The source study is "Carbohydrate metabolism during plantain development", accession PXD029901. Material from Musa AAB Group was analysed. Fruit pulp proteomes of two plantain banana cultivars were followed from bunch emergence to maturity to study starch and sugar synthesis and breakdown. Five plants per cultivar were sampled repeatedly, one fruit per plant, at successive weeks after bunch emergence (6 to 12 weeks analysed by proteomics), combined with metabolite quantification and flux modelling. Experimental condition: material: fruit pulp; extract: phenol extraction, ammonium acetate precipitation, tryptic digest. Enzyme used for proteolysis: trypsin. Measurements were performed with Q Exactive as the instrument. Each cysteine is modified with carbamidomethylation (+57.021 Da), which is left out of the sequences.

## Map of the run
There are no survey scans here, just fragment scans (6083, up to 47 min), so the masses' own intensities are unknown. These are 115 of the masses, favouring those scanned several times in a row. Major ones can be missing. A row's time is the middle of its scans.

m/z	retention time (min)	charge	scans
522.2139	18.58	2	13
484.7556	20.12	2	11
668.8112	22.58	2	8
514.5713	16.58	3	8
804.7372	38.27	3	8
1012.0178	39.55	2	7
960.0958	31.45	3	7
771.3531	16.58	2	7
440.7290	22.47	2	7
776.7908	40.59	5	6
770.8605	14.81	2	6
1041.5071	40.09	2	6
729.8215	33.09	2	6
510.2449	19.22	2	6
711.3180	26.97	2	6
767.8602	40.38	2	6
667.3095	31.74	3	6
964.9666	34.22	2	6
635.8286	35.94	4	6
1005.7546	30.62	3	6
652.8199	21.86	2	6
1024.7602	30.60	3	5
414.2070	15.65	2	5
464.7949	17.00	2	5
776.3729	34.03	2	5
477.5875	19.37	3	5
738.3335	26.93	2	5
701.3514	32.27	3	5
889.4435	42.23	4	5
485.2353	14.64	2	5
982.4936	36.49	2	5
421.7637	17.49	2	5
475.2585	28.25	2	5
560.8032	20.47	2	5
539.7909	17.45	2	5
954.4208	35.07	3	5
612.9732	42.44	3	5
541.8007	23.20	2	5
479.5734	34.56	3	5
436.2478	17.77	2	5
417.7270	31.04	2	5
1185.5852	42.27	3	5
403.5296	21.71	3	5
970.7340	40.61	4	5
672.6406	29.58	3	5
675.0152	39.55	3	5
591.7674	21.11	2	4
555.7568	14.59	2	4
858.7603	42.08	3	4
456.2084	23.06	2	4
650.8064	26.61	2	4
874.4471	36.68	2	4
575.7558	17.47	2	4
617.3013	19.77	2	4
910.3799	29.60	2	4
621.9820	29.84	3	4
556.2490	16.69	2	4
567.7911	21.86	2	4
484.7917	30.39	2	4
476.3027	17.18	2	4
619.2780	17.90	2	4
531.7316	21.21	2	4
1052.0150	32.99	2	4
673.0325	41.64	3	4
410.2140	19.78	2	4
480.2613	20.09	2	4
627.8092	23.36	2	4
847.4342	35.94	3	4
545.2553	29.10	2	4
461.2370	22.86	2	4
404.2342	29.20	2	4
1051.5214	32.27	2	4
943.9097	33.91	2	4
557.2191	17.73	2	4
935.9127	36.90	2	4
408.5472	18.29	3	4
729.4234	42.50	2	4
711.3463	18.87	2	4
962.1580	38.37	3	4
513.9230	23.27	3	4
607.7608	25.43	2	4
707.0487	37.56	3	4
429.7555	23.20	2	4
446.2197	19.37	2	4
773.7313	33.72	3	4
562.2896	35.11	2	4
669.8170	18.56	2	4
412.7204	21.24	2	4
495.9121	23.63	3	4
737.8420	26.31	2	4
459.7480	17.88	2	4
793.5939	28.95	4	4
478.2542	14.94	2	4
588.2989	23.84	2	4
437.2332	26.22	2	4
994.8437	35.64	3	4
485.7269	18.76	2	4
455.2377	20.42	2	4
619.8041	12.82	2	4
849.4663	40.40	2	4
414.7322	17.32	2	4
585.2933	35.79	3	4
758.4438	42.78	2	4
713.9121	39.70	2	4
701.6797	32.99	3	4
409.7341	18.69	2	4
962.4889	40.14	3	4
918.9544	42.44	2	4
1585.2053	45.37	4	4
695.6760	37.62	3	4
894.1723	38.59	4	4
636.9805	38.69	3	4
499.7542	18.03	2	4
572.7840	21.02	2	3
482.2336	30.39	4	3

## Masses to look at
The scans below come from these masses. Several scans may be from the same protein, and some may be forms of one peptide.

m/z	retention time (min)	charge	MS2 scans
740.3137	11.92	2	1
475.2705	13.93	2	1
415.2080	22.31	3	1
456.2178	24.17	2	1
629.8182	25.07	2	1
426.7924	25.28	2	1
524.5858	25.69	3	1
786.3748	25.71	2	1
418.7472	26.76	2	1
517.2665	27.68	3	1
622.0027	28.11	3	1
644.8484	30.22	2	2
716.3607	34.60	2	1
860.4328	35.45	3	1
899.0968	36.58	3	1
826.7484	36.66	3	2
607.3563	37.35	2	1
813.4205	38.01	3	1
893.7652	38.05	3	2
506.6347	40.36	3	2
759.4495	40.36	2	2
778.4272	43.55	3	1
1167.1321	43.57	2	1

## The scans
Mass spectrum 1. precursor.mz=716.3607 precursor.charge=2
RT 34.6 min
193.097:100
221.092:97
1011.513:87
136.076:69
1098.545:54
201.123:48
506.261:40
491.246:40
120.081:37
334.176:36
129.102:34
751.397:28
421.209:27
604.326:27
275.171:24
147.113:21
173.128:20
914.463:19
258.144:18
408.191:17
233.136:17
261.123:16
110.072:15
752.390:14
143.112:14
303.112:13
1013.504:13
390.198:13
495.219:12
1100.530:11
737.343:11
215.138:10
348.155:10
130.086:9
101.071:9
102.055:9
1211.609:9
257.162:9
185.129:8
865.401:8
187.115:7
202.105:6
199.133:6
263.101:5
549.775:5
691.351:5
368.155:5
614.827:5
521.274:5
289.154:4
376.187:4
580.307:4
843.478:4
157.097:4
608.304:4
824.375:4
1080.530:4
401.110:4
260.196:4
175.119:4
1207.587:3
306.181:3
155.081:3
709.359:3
Marked peaks:
147.11: y1
275.17: y2
390.20: y3
491.25: y4
604.33: y5
751.40: y6
914.46: y7
1011.51: y8
506.26: y8++
1098.55: y9
549.78: y9++
221.09: b2
334.18: b3
421.21: b4
129.10: y1-H2O
130.09: y1-NH3
257.16: y2-H2O
258.14: y2-NH3
1080.53: y9-H2O
193.10: a2
306.18: a3
173.13: int. IS-CO
201.12: int. IS
215.14: int. IT
261.12: int. PY
348.16: int. SPY
408.19: int. PYF
521.27: int. PYFI
101.07: Imm-Q
120.08: Imm-F
136.08: Imm-Y
Best hit: GYISPYFITDQK
ID confidence: firm
Lower-ranked matches: none close
Protein: (wild Malaysian banana) hypothetical protein (GSMUA_312080.1, A0A804KU87, Musa acuminata)

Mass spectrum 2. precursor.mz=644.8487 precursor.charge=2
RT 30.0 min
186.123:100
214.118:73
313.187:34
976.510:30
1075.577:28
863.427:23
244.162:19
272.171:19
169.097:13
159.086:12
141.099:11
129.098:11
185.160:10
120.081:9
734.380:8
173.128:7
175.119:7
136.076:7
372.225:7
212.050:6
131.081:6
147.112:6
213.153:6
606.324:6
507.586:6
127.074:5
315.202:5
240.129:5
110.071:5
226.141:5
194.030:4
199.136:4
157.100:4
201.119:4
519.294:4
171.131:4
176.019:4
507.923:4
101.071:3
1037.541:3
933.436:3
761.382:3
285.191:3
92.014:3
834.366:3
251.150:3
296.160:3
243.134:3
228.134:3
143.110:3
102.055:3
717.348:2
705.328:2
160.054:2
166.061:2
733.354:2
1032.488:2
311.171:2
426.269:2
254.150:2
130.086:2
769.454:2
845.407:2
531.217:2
Marked peaks:
147.11: y1
244.16: y2
315.20: y3
372.23: y4
519.29: y5
606.32: y6
734.38: y7
863.43: y8
976.51: y9
1075.58: y10
214.12: b2
313.19: b3
426.27: b4
130.09: y1-NH3
717.35: y7-NH3
845.41: y8-H2O
296.16: b3-NH3
186.12: a2
285.19: a3
169.10: int. AP
243.13: int. IE
101.07: Imm-Q
102.06: Imm-E
120.08: Imm-F
Best hit: NVVIEQSFGAPK
ID confidence: fair
Lower-ranked matches: NVVLEQSFGAPK (speculative)
Protein: (wild Malaysian banana) hypothetical protein (GSMUA_312080.1, A0A804KU87, Musa acuminata)

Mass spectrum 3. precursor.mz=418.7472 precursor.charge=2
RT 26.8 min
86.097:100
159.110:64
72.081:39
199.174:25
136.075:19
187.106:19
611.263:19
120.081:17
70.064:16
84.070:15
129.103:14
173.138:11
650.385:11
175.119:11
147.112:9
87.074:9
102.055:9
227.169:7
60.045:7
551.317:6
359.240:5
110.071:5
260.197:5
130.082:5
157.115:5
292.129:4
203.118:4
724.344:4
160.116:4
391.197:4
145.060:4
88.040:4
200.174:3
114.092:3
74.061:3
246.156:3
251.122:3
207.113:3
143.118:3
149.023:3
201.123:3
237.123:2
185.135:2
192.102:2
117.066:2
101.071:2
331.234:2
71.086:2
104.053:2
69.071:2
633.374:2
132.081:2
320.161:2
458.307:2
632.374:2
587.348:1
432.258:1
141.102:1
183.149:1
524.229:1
Marked peaks:
147.11: y1
260.20: y2
331.23: y3
551.32: y5
650.39: y6
187.11: b2
129.10: y1-H2O
60.05: a1
159.11: a2
292.13: int. GYA
320.16: int. VGY
391.20: int. VGYA
72.08: Imm-V
86.10: Imm-L/I
136.08: Imm-Y
Best hit: SVVGYAIK
ID confidence: firm
Lower-ranked matches: none close
Protein: diaminopimelate decarboxylase (GSMUA_70960.1, A0A804I3D6, Musa acuminata)

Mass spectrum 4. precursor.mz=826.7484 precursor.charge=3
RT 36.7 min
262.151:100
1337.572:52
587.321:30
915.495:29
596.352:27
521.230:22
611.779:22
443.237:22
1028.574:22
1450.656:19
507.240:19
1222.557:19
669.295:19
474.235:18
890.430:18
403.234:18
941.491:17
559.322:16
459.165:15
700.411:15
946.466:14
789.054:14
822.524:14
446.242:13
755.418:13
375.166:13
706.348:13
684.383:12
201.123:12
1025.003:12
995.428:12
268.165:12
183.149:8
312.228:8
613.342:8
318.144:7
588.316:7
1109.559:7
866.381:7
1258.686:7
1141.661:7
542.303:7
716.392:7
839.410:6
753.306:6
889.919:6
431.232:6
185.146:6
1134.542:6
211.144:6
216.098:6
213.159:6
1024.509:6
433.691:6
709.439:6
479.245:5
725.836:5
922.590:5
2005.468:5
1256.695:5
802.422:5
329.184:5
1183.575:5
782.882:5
Marked peaks: nothing assigned
Best hit: no peptide assigned

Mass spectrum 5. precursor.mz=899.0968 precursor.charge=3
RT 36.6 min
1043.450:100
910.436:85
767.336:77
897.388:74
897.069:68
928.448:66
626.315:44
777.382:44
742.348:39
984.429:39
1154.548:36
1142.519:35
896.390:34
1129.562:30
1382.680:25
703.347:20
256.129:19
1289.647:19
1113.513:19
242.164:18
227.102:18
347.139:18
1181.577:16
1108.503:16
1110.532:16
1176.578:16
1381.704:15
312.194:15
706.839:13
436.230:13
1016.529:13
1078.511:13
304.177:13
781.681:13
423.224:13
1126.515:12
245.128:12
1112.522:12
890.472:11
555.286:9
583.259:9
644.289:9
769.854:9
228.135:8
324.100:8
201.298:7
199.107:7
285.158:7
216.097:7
Marked peaks:
583.26: y5
767.34: y7
896.39: y8
1043.45: y9
1142.52: y10
742.35: b6
928.45: b8
1154.55: b10
777.38: b14++
703.35: y7-CH4SO
910.44: b8-H2O
199.11: int. PE-CO
216.10: int. TN
227.10: int. PE
626.32: int. PEITNA
Best hit: AYHEQLSVPEITNAVFEPSSMM[+15.9949]AK
ID confidence: tentative
Lower-ranked matches: AYHEQLSVPEITNAVFEPSSM[+15.9949]MAK (speculative)
Protein: Tubulin alpha chain (GSMUA_52940.1, A0A804JR43, Musa acuminata)

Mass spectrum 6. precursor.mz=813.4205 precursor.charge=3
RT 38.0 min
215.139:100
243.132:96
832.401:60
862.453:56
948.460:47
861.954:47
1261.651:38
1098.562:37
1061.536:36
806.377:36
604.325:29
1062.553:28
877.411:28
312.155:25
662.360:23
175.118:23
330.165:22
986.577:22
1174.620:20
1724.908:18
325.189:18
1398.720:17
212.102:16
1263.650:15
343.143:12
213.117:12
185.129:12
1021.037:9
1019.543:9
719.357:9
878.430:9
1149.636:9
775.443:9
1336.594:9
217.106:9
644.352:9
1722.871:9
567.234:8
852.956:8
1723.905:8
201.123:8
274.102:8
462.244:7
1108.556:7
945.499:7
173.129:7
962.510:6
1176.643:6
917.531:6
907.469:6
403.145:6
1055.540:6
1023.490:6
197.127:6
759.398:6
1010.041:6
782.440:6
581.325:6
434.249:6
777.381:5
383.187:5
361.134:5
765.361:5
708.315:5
Marked peaks:
175.12: y1
604.33: y6
719.36: y7
806.38: y8
877.41: y9
948.46: y10
1061.54: y11
1174.62: y12
1261.65: y13
1398.72: y14
1722.87: y17
861.95: y17++
1019.54: y20++
1098.56: y22++
243.13: b2
330.17: b3
852.96: y17-H2O++
312.16: b3-H2O
383.19: b4-H2O
1023.49: b10-NH3
215.14: a2
173.13: int. SI-CO
185.13: int. IA
201.12: int. SI
212.10: int. PN
274.10: int. SAD
325.19: int. IPN
361.13: int. SADS
403.15: int. ESAD
462.24: int. PNLH
662.36: int. PNLHSI
862.45: y17++ iso1
Best hit: IESADSIPNLHSIIAASDGAMVAR
ID confidence: good
Lower-ranked matches: none close
Protein: Pyruvate kinase (GSMUA_28350.1, A0A8D7FL24, Musa acuminata)

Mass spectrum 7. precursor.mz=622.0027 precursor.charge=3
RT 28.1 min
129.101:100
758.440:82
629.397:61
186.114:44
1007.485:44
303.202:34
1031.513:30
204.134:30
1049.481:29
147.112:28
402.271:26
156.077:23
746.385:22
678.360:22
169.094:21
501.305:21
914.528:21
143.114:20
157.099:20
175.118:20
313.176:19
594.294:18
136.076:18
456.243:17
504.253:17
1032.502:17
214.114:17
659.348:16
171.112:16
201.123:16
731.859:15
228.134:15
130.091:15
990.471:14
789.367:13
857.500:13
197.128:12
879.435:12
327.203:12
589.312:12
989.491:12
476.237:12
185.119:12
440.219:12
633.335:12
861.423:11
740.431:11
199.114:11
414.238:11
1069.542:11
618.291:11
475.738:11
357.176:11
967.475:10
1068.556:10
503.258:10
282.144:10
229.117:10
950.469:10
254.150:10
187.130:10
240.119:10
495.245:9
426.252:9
Marked peaks:
147.11: y1
204.13: y2
303.20: y3
402.27: y4
629.40: y7
758.44: y8
857.50: y9
914.53: y10
678.36: b7
879.44: b9
440.22: b9++
950.47: b10
475.74: b10++
1007.49: b11
504.25: b11++
731.86: b16++
129.10: y1-H2O
740.43: y8-H2O
589.31: b6-H2O
861.42: b9-H2O
990.47: b11-NH3
495.25: b11-H2O++
157.10: a2
228.13: a3
171.11: int. AV
201.12: int. VE-CO
229.12: int. VE
327.20: int. GAVV
357.18: int. AGVE
476.24: b10++ iso1
Best hit: SPAHTIASNAGVEGAVVVGK
ID confidence: firm
Lower-ranked matches: none close
Protein: (wild Malaysian banana) hypothetical protein (GSMUA_312080.1, A0A804KU87, Musa acuminata)

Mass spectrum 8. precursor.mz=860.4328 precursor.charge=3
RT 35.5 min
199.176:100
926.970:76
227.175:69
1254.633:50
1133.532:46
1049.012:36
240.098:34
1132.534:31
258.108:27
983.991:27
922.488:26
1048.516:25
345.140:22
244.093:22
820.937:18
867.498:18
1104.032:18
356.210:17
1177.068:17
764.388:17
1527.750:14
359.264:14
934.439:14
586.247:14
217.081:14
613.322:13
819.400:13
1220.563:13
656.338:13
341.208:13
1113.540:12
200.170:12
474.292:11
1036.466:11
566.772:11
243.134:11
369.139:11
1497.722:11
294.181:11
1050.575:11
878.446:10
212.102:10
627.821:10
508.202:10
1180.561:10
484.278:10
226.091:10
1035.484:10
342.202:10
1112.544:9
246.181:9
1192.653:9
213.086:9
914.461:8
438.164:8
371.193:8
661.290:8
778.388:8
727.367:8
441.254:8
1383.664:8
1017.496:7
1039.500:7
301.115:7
Marked peaks:
246.18: y2
359.26: y3
474.29: y4
922.49: y8
1050.58: y9
1192.65: y11
1527.75: y14
764.39: y14++
820.94: y15++
878.45: y16++
926.97: y17++
983.99: y18++
1048.52: y19++
1112.54: y20++
1177.07: y21++
227.18: b2
484.28: b4
613.32: b5
727.37: b6
1039.50: y19-H2O++
1104.03: y20-NH3++
1035.48: b9-NH3
258.11: int. DAA
371.19: int. LEQ
1049.01: y19++ iso1
Best hit: LLEQENPDLGYDAAKGEYVDLVK
ID confidence: firm
Lower-ranked matches: none close
Protein: (wild Malaysian banana) hypothetical protein (GSMUA_312080.1, A0A804KU87, Musa acuminata)

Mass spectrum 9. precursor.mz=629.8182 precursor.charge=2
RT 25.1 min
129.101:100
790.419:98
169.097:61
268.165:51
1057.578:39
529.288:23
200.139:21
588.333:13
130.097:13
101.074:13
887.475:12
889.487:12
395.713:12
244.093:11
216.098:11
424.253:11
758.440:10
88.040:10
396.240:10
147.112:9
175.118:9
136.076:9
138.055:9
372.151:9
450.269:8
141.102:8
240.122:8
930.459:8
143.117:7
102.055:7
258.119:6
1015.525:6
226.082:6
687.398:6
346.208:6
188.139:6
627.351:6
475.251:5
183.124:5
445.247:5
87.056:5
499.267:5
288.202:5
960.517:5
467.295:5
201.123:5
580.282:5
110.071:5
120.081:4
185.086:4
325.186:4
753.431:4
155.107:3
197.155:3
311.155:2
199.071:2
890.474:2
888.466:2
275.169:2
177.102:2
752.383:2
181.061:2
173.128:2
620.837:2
Marked peaks:
147.11: y1
275.17: y2
346.21: y3
475.25: y4
588.33: y5
687.40: y6
758.44: y7
887.48: y8
244.09: b2
372.15: b3
129.10: y1-H2O
499.27: y9-H2O++
226.08: b2-H2O
87.06: a1
216.10: a2
102.06: Imm-E
Best hit: NEQEAVLEAQK
ID confidence: firm
Lower-ranked matches: none close
Protein: Valine--tRNA ligase, mitochondrial (GSMUA_268330.1, A0A8D7A0D4, Musa acuminata)
Another precursor seems to contribute: AKPAVPLGANYR, 2+, precursor 628.86. Ions: y1 175.12, b2 200.14, b5 467.30, y5 580.28, y7 790.42, y8 889.49, y10 1057.58

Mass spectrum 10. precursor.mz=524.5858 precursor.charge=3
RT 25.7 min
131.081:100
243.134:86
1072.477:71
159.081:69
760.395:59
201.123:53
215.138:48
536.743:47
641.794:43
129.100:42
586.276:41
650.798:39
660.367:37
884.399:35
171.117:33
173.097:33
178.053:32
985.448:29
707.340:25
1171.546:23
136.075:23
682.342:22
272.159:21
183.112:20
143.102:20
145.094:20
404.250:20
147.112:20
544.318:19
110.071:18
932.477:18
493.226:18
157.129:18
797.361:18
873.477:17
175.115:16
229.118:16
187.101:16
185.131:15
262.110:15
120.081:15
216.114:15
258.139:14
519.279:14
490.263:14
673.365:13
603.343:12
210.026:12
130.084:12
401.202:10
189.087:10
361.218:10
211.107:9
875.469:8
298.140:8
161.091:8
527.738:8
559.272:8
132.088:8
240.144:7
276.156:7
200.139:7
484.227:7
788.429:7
Marked peaks:
147.11: y1
276.16: y2
404.25: y3
519.28: y4
682.34: y5
797.36: y6
884.40: y7
985.45: y8
493.23: y8++
1072.48: y9
536.74: y9++
1171.55: y10
586.28: y10++
650.80: y11++
707.34: y12++
272.16: b3
401.20: b4
129.10: y1-H2O
527.74: y9-H2O++
641.79: y11-H2O++
131.08: a2
161.09: int. ST-CO
189.09: int. ST
201.12: int. EV-CO
211.11: int. EV-H2O
215.14: int. IE-CO
229.12: int. EV
243.13: int. IE
136.08: Imm-Y
Best hit: SAIEVSTSDYDKEK
ID confidence: firm
Lower-ranked matches: none close
Protein: (wild Malaysian banana) hypothetical protein (GSMUA_312080.1, A0A804KU87, Musa acuminata)

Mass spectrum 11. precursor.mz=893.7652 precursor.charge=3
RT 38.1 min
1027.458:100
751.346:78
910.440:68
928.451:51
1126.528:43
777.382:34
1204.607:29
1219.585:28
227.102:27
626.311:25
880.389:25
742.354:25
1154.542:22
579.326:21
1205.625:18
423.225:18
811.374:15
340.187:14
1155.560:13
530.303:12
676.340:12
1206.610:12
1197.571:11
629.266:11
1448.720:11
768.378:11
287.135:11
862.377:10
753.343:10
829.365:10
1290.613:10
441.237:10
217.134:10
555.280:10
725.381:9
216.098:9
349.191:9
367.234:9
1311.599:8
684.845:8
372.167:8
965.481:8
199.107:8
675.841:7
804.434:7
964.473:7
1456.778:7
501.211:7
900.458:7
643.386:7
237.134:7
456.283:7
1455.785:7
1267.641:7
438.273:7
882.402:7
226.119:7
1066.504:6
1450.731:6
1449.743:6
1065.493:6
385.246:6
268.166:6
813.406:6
Marked peaks:
349.19: y3
751.35: y7
880.39: y8
1027.46: y9
1126.53: y10
1197.57: y11
1311.60: y12
372.17: b3
501.21: b4
629.27: b5
742.35: b6
928.45: b8
1154.54: b10
1267.64: b11
684.85: b12++
777.38: b14++
900.46: b16++
862.38: y8-H2O
811.37: b7-H2O
910.44: b8-H2O
675.84: b12-H2O++
676.34: b12-NH3++
768.38: b14-H2O++
199.11: int. PE-CO
216.10: int. TN
227.10: int. PE
287.14: int. TNA
340.19: int. PEI
441.24: int. PEIT
555.28: int. PEITN
626.31: int. PEITNA
Best hit: AYHEQLSVPEITNAVFEPSSMMAK
ID confidence: firm
Lower-ranked matches: none close
Protein: Tubulin alpha chain (GSMUA_52940.1, A0A804JR43, Musa acuminata)

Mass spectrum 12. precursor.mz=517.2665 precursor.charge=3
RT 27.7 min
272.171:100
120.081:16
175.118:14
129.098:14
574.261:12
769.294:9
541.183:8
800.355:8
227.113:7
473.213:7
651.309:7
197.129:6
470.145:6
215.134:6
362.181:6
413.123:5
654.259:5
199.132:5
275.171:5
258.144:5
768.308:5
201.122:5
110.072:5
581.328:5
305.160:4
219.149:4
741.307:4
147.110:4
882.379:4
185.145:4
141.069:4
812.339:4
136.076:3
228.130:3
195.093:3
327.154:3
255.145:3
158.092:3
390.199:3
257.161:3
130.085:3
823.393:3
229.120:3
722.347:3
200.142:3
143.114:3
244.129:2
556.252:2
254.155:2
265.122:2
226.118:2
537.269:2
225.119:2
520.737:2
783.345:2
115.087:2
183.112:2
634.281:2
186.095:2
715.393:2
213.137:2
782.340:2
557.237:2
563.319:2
Marked peaks:
275.17: y2
390.20: y3
537.27: y4
651.31: y5
722.35: y6
823.39: y7
130.09: y1-NH3
257.16: y2-H2O
258.14: y2-NH3
634.28: y5-NH3
581.33: b5-H2O
120.08: Imm-F
Best hit: ELDKLQTANFDQK
ID confidence: good
Lower-ranked matches: none close
Protein: (wild Malaysian banana) hypothetical protein (GSMUA_312080.1, A0A804KU87, Musa acuminata)

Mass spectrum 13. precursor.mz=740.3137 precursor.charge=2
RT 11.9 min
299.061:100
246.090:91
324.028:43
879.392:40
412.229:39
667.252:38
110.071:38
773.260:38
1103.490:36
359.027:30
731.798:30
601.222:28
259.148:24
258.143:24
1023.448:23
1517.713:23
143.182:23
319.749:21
Marked peaks:
412.23: y3
879.39: y8
1103.49: y10
246.09: b2
601.22: b5
773.26: b7
667.25: b12++
258.14: y2-NH3
731.80: p-NH3++
110.07: Imm-H
Best hit: MNMSHGDHASHQK
ID confidence: firm
Lower-ranked matches: none close
Protein: Pyruvate kinase (GSMUA_28350.1, A0A8D7FL24, Musa acuminata)

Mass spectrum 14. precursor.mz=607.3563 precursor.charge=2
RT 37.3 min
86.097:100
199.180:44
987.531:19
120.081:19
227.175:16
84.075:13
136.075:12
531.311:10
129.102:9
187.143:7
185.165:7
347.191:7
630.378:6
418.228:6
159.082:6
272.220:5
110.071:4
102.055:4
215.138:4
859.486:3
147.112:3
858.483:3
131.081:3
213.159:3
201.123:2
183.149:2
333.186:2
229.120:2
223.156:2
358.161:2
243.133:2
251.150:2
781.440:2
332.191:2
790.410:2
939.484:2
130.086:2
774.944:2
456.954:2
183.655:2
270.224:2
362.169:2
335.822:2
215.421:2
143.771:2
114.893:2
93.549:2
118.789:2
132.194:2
Marked peaks:
147.11: y1
347.19: y3
418.23: y4
531.31: y5
630.38: y6
858.48: y8
987.53: y9
227.18: b2
129.10: y1-H2O
130.09: y1-NH3
199.18: a2
185.17: int. LV-CO
213.16: int. LV
215.14: int. LE-CO
243.13: int. LE
358.16: int. LED
86.10: Imm-L/I
102.06: Imm-E
859.49: y8 iso1
Best hit: LLEDLVLAAEK
ID confidence: firm
Lower-ranked matches: none close
Protein: diaminopimelate decarboxylase (GSMUA_70960.1, A0A804I3D6, Musa acuminata)

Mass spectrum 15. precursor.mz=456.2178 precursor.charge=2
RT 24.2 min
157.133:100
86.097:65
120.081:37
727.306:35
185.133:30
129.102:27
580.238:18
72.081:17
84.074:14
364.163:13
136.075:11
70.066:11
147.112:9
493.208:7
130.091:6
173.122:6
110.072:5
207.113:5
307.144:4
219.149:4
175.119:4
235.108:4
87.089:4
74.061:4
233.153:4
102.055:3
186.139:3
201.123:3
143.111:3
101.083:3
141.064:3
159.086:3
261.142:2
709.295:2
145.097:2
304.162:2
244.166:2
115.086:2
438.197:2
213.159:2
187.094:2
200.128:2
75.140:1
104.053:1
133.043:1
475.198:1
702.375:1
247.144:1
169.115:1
Marked peaks:
147.11: y1
307.14: y2
364.16: y3
493.21: y4
580.24: y5
727.31: y6
129.10: y1-H2O
475.20: y4-H2O
709.30: y6-H2O
157.13: a2
207.11: int. FS-CO
235.11: int. FS
86.10: Imm-L/I
102.06: Imm-E
120.08: Imm-F
133.04: Imm-C(cam)
Best hit: AIFSEGCK
ID confidence: firm
Lower-ranked matches: none close
Protein: (wild Malaysian banana) hypothetical protein (GSMUA_312080.1, A0A804KU87, Musa acuminata)

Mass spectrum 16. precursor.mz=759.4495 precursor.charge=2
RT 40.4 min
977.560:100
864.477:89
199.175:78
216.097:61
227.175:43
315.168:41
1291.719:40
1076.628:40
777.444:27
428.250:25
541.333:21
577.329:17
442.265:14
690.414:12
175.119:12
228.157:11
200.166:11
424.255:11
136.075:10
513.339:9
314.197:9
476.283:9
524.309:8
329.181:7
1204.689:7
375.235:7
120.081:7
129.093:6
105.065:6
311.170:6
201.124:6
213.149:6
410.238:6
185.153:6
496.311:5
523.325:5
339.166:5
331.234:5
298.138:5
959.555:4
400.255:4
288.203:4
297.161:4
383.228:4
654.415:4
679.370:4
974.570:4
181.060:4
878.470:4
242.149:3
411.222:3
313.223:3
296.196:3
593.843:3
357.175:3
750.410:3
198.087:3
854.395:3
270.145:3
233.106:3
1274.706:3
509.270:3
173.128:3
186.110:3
Marked peaks:
175.12: y1
288.20: y2
375.24: y3
476.28: y4
577.33: y5
690.41: y6
777.44: y7
864.48: y8
977.56: y9
1076.63: y10
1204.69: y11
1291.72: y12
227.18: b2
442.27: b4
541.33: b5
654.42: b6
959.56: y9-H2O
593.84: y11-H2O++
296.20: b3-H2O
424.26: b4-H2O
523.33: b5-H2O
524.31: b5-NH3
513.34: a5
173.13: int. IS-CO
198.09: int. SQ-H2O
201.12: int. IS
216.10: int. SQ
311.17: int. ISQ-H2O
315.17: int. SQV
329.18: int. ISQ
428.25: int. ISQV
Best hit: LISQVISSLTTSLR
ID confidence: firm
Lower-ranked matches: none close
Protein: a variant or close relative of Tubulin alpha chain (GSMUA_52940.1, A0A804JR43, Musa acuminata)

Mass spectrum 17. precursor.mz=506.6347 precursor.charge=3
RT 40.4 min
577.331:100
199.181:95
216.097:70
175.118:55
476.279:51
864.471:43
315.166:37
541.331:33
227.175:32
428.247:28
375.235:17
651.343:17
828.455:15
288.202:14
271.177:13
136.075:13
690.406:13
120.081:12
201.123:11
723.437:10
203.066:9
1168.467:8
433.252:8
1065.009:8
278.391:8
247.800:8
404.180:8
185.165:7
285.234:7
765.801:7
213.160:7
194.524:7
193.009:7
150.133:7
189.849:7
Same neutral mass as scan 16, in a different charge state and at about the same time. Shared peaks include that scan's b5, y1, y2, y3, y4, y5, y6 and y8.
Marked peaks:
175.12: y1
288.20: y2
375.24: y3
476.28: y4
577.33: y5
690.41: y6
864.47: y8
227.18: b2
541.33: b5
271.18: y2-NH3
723.44: b7-H2O
199.18: a2
185.17: int. VI-CO
201.12: int. IS
213.16: int. VI
216.10: int. SQ
315.17: int. SQV
428.25: int. ISQV
Best hit: LISQVISSLTTSLR
ID confidence: firm
Lower-ranked matches: none close
Protein: a variant or close relative of Tubulin alpha chain (GSMUA_52940.1, A0A804JR43, Musa acuminata)

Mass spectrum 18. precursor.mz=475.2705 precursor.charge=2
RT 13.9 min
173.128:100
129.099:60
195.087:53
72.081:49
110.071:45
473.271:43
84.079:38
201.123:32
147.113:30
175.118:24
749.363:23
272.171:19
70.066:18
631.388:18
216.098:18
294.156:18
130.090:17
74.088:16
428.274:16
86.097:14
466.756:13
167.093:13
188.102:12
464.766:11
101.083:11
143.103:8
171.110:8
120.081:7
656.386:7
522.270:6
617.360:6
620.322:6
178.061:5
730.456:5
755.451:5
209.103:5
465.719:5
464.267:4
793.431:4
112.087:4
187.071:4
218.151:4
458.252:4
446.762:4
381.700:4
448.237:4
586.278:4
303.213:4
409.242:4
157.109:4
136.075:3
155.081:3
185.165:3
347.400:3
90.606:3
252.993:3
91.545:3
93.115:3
Marked peaks:
175.12: y1
272.17: y2
428.27: y3
656.39: y5
755.45: y6
446.76: y7++
195.09: b2
294.16: b3
522.27: b5
157.11: y1-H2O
167.09: a2
466.76: p-NH3++
70.07: Imm-P
72.08: Imm-V
86.10: Imm-L/I
110.07: Imm-H
112.09: Imm-R-NH3
Best hit: GHVIDRPR
ID confidence: firm
Lower-ranked matches: none close
Protein: Uncharacterized protein (A0A804I7K4, Musa acuminata)

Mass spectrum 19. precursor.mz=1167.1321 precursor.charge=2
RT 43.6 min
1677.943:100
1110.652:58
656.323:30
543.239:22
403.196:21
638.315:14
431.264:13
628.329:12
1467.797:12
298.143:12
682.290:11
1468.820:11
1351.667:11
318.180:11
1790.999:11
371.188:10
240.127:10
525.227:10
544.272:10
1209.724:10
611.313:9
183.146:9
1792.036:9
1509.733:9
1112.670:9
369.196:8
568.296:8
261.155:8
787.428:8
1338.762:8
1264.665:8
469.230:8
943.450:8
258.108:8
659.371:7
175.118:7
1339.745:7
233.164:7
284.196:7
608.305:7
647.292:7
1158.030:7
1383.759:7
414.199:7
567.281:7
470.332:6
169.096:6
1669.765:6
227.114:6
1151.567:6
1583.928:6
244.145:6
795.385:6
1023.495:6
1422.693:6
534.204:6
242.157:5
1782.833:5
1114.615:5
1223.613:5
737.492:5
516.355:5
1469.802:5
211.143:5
Marked peaks:
175.12: y1
659.37: y5
787.43: y6
1110.65: y9
1209.72: y10
1338.76: y11
1467.80: y12
1677.94: y14
414.20: b5
543.24: b6
656.32: b7
1223.61: b12
525.23: b6-H2O
638.32: b7-H2O
628.33: a7
211.14: int. LP
258.11: int. QE
469.23: int. PIEE
568.30: int. PIEEV
Best hit: GDLGAELPIEEVPLLQEEIIR
ID confidence: firm
Lower-ranked matches: none close
Protein: Pyruvate kinase (GSMUA_28350.1, A0A8D7FL24, Musa acuminata)

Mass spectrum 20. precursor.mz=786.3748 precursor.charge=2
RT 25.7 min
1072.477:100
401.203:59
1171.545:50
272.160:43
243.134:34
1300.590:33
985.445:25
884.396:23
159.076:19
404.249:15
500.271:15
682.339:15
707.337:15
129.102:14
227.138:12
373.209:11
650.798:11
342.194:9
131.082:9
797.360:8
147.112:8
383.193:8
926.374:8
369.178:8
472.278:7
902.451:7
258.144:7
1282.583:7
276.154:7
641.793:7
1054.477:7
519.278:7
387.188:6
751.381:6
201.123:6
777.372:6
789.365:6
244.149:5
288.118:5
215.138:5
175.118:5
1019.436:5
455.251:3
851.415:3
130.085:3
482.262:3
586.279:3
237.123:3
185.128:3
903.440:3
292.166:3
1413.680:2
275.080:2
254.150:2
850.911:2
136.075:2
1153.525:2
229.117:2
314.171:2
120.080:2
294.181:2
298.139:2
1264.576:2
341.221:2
Same neutral mass as scan 10, in a different charge state and at about the same time. The peaks in common include scan 10's y6, y7, y8, y9, y10, y10++, y11++ and y12++.
Marked peaks:
147.11: y1
276.15: y2
404.25: y3
519.28: y4
682.34: y5
797.36: y6
884.40: y7
985.45: y8
1072.48: y9
1171.55: y10
586.28: y10++
1300.59: y11
650.80: y11++
1413.68: y12
707.34: y12++
159.08: b2
272.16: b3
401.20: b4
500.27: b5
129.10: y1-H2O
130.09: y1-NH3
258.14: y2-H2O
1153.53: y10-H2O
1282.58: y11-H2O
641.79: y11-H2O++
254.15: b3-H2O
383.19: b4-H2O
482.26: b5-H2O
131.08: a2
373.21: a4
472.28: a5
777.37: p-H2O++
185.13: int. AI
201.12: int. EV-CO
215.14: int. IE-CO
229.12: int. EV
243.13: int. IE
314.17: int. AIE
136.08: Imm-Y
Best hit: SAIEVSTSDYDKEK
ID confidence: firm
Lower-ranked matches: none close
Protein: (wild Malaysian banana) hypothetical protein (GSMUA_312080.1, A0A804KU87, Musa acuminata)

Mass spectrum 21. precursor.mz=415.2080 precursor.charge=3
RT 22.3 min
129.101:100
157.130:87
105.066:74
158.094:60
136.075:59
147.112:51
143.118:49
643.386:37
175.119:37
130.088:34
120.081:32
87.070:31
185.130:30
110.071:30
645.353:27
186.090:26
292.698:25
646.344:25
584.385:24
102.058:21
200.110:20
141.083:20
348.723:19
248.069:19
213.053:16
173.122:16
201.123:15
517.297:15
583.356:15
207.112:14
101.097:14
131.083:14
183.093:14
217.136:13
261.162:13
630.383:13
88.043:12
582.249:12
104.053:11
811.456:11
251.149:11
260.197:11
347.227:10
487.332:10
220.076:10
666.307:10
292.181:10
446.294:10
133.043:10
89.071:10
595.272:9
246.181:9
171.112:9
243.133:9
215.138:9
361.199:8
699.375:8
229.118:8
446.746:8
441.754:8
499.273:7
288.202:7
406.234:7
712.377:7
Marked peaks:
147.11: y1
246.18: y2
347.23: y3
446.29: y4
583.36: y5
292.18: y5++
348.72: y6++
811.46: y7
406.23: y7++
441.75: y8++
248.07: b2
129.10: y1-H2O
130.09: y1-NH3
215.14: y4-NH3++
220.08: a2
110.07: Imm-H
133.04: Imm-C(cam)
Best hit: SCNADIHVTVK
ID confidence: firm
Lower-ranked matches: none close
Protein: Pyruvate kinase (GSMUA_28350.1, A0A8D7FL24, Musa acuminata)

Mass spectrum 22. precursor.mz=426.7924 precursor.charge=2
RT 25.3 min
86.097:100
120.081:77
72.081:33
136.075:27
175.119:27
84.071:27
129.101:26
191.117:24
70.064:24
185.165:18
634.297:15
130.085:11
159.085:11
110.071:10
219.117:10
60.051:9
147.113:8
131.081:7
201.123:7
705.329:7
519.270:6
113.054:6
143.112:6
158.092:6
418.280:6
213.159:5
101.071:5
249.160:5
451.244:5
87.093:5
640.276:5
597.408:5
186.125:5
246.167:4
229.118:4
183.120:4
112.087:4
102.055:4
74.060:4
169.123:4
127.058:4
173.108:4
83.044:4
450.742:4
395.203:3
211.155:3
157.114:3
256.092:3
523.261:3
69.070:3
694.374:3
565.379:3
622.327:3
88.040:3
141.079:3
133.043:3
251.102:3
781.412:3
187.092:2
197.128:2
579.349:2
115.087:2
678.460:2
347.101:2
Marked peaks: nothing assigned
Best hit: no confident match

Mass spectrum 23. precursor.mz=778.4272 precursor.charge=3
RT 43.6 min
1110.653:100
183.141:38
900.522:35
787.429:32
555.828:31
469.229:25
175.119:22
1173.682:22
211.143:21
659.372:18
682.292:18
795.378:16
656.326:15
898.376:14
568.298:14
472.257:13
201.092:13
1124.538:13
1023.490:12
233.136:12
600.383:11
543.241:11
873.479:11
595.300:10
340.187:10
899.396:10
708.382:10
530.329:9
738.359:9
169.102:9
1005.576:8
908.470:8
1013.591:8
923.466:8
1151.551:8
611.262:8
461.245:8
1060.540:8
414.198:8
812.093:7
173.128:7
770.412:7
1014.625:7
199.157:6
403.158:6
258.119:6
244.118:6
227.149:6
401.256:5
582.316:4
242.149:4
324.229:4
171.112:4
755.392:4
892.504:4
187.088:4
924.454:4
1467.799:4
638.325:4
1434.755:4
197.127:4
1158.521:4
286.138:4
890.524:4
Same neutral mass as scan 19, at another charge and at about the same time. Shared peaks include that scan's b5, b6, b7, y1, y5, y6, y9 and y12.
Marked peaks:
175.12: y1
530.33: y4
659.37: y5
787.43: y6
900.52: y7
1013.59: y8
1110.65: y9
555.83: y9++
1467.80: y12
286.14: b3
414.20: b5
543.24: b6
656.33: b7
1124.54: b11
770.41: y6-NH3
171.11: int. LG
197.13: int. VP
211.14: int. LP
242.15: int. LQ
324.23: int. LPI
340.19: int. ELP
469.23: int. PIEE
568.30: int. PIEEV
Best hit: GDLGAELPIEEVPLLQEEIIR
ID confidence: firm
Lower-ranked matches: none close
Protein: Pyruvate kinase (GSMUA_28350.1, A0A8D7FL24, Musa acuminata)

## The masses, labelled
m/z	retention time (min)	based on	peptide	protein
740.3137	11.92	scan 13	MNMSHGDHASHQK	Pyruvate kinase (A0A8D7FL24)
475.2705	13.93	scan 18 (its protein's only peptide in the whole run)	GHVIDRPR	Uncharacterized protein (A0A804I7K4) (rests on one peptide)
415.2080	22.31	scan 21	SCNADIHVTVK	Pyruvate kinase (A0A8D7FL24)
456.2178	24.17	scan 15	AIFSEGCK	(wild Malaysian banana) hypothetical protein (A0A804KU87)
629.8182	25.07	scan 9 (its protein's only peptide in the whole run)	NEQEAVLEAQK	Valine--tRNA ligase, mitochondrial (A0A8D7A0D4) (rests on one peptide)
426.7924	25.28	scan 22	unassigned	-
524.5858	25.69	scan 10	SAIEVSTSDYDKEK	(wild Malaysian banana) hypothetical protein (A0A804KU87)
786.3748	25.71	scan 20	SAIEVSTSDYDKEK	(wild Malaysian banana) hypothetical protein (A0A804KU87)
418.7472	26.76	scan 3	SVVGYAIK	diaminopimelate decarboxylase (A0A804I3D6)
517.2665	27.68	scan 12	ELDKLQTANFDQK	(wild Malaysian banana) hypothetical protein (A0A804KU87)
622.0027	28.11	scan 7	SPAHTIASNAGVEGAVVVGK	(wild Malaysian banana) hypothetical protein (A0A804KU87)
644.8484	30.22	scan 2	NVVIEQSFGAPK (I or L uncertain)	(wild Malaysian banana) hypothetical protein (A0A804KU87)
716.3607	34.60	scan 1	GYISPYFITDQK	(wild Malaysian banana) hypothetical protein (A0A804KU87)
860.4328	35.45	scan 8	LLEQENPDLGYDAAKGEYVDLVK	(wild Malaysian banana) hypothetical protein (A0A804KU87)
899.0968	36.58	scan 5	AYHEQLSVPEITNAVFEPSSMM[+15.9949]AK (site uncertain)	Tubulin alpha chain (A0A804JR43)
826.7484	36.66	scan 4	unassigned	-
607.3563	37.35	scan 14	LLEDLVLAAEK	diaminopimelate decarboxylase (A0A804I3D6)
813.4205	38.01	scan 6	IESADSIPNLHSIIAASDGAMVAR	Pyruvate kinase (A0A8D7FL24)
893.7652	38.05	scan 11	AYHEQLSVPEITNAVFEPSSMMAK	Tubulin alpha chain (A0A804JR43)
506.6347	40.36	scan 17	LISQVISSLTTSLR	a variant or close relative of Tubulin alpha chain (A0A804JR43)
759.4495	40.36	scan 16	LISQVISSLTTSLR	a variant or close relative of Tubulin alpha chain (A0A804JR43)
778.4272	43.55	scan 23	GDLGAELPIEEVPLLQEEIIR	Pyruvate kinase (A0A8D7FL24)
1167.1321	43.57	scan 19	GDLGAELPIEEVPLLQEEIIR	Pyruvate kinase (A0A8D7FL24)

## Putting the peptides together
- Scans 1, 2, 7, 8, 10, 12, 15 and 20: 7 peptides of (wild Malaysian banana) hypothetical protein (GSMUA_312080.1, A0A804KU87, Musa acuminata). These scans cover residues 68-79, 129-136, 229-240, 382-395, 456-468 and 480-522 of its 575 residues.
- Scans 3 and 14: 2 peptides of diaminopimelate decarboxylase (GSMUA_70960.1, A0A804I3D6, Musa acuminata). These scans cover residues 125-132 and 179-189 of its 490 residues.
- Scans 5, 11, 16 and 17: 2 peptides of Tubulin alpha chain (GSMUA_52940.1, A0A804JR43, Musa acuminata) or of its close relatives.
- Scans 6, 13, 19, 21 and 23: 4 peptides of Pyruvate kinase (GSMUA_28350.1, A0A8D7FL24, Musa acuminata). These scans cover residues 144-156 and 318-373 of its 585 residues.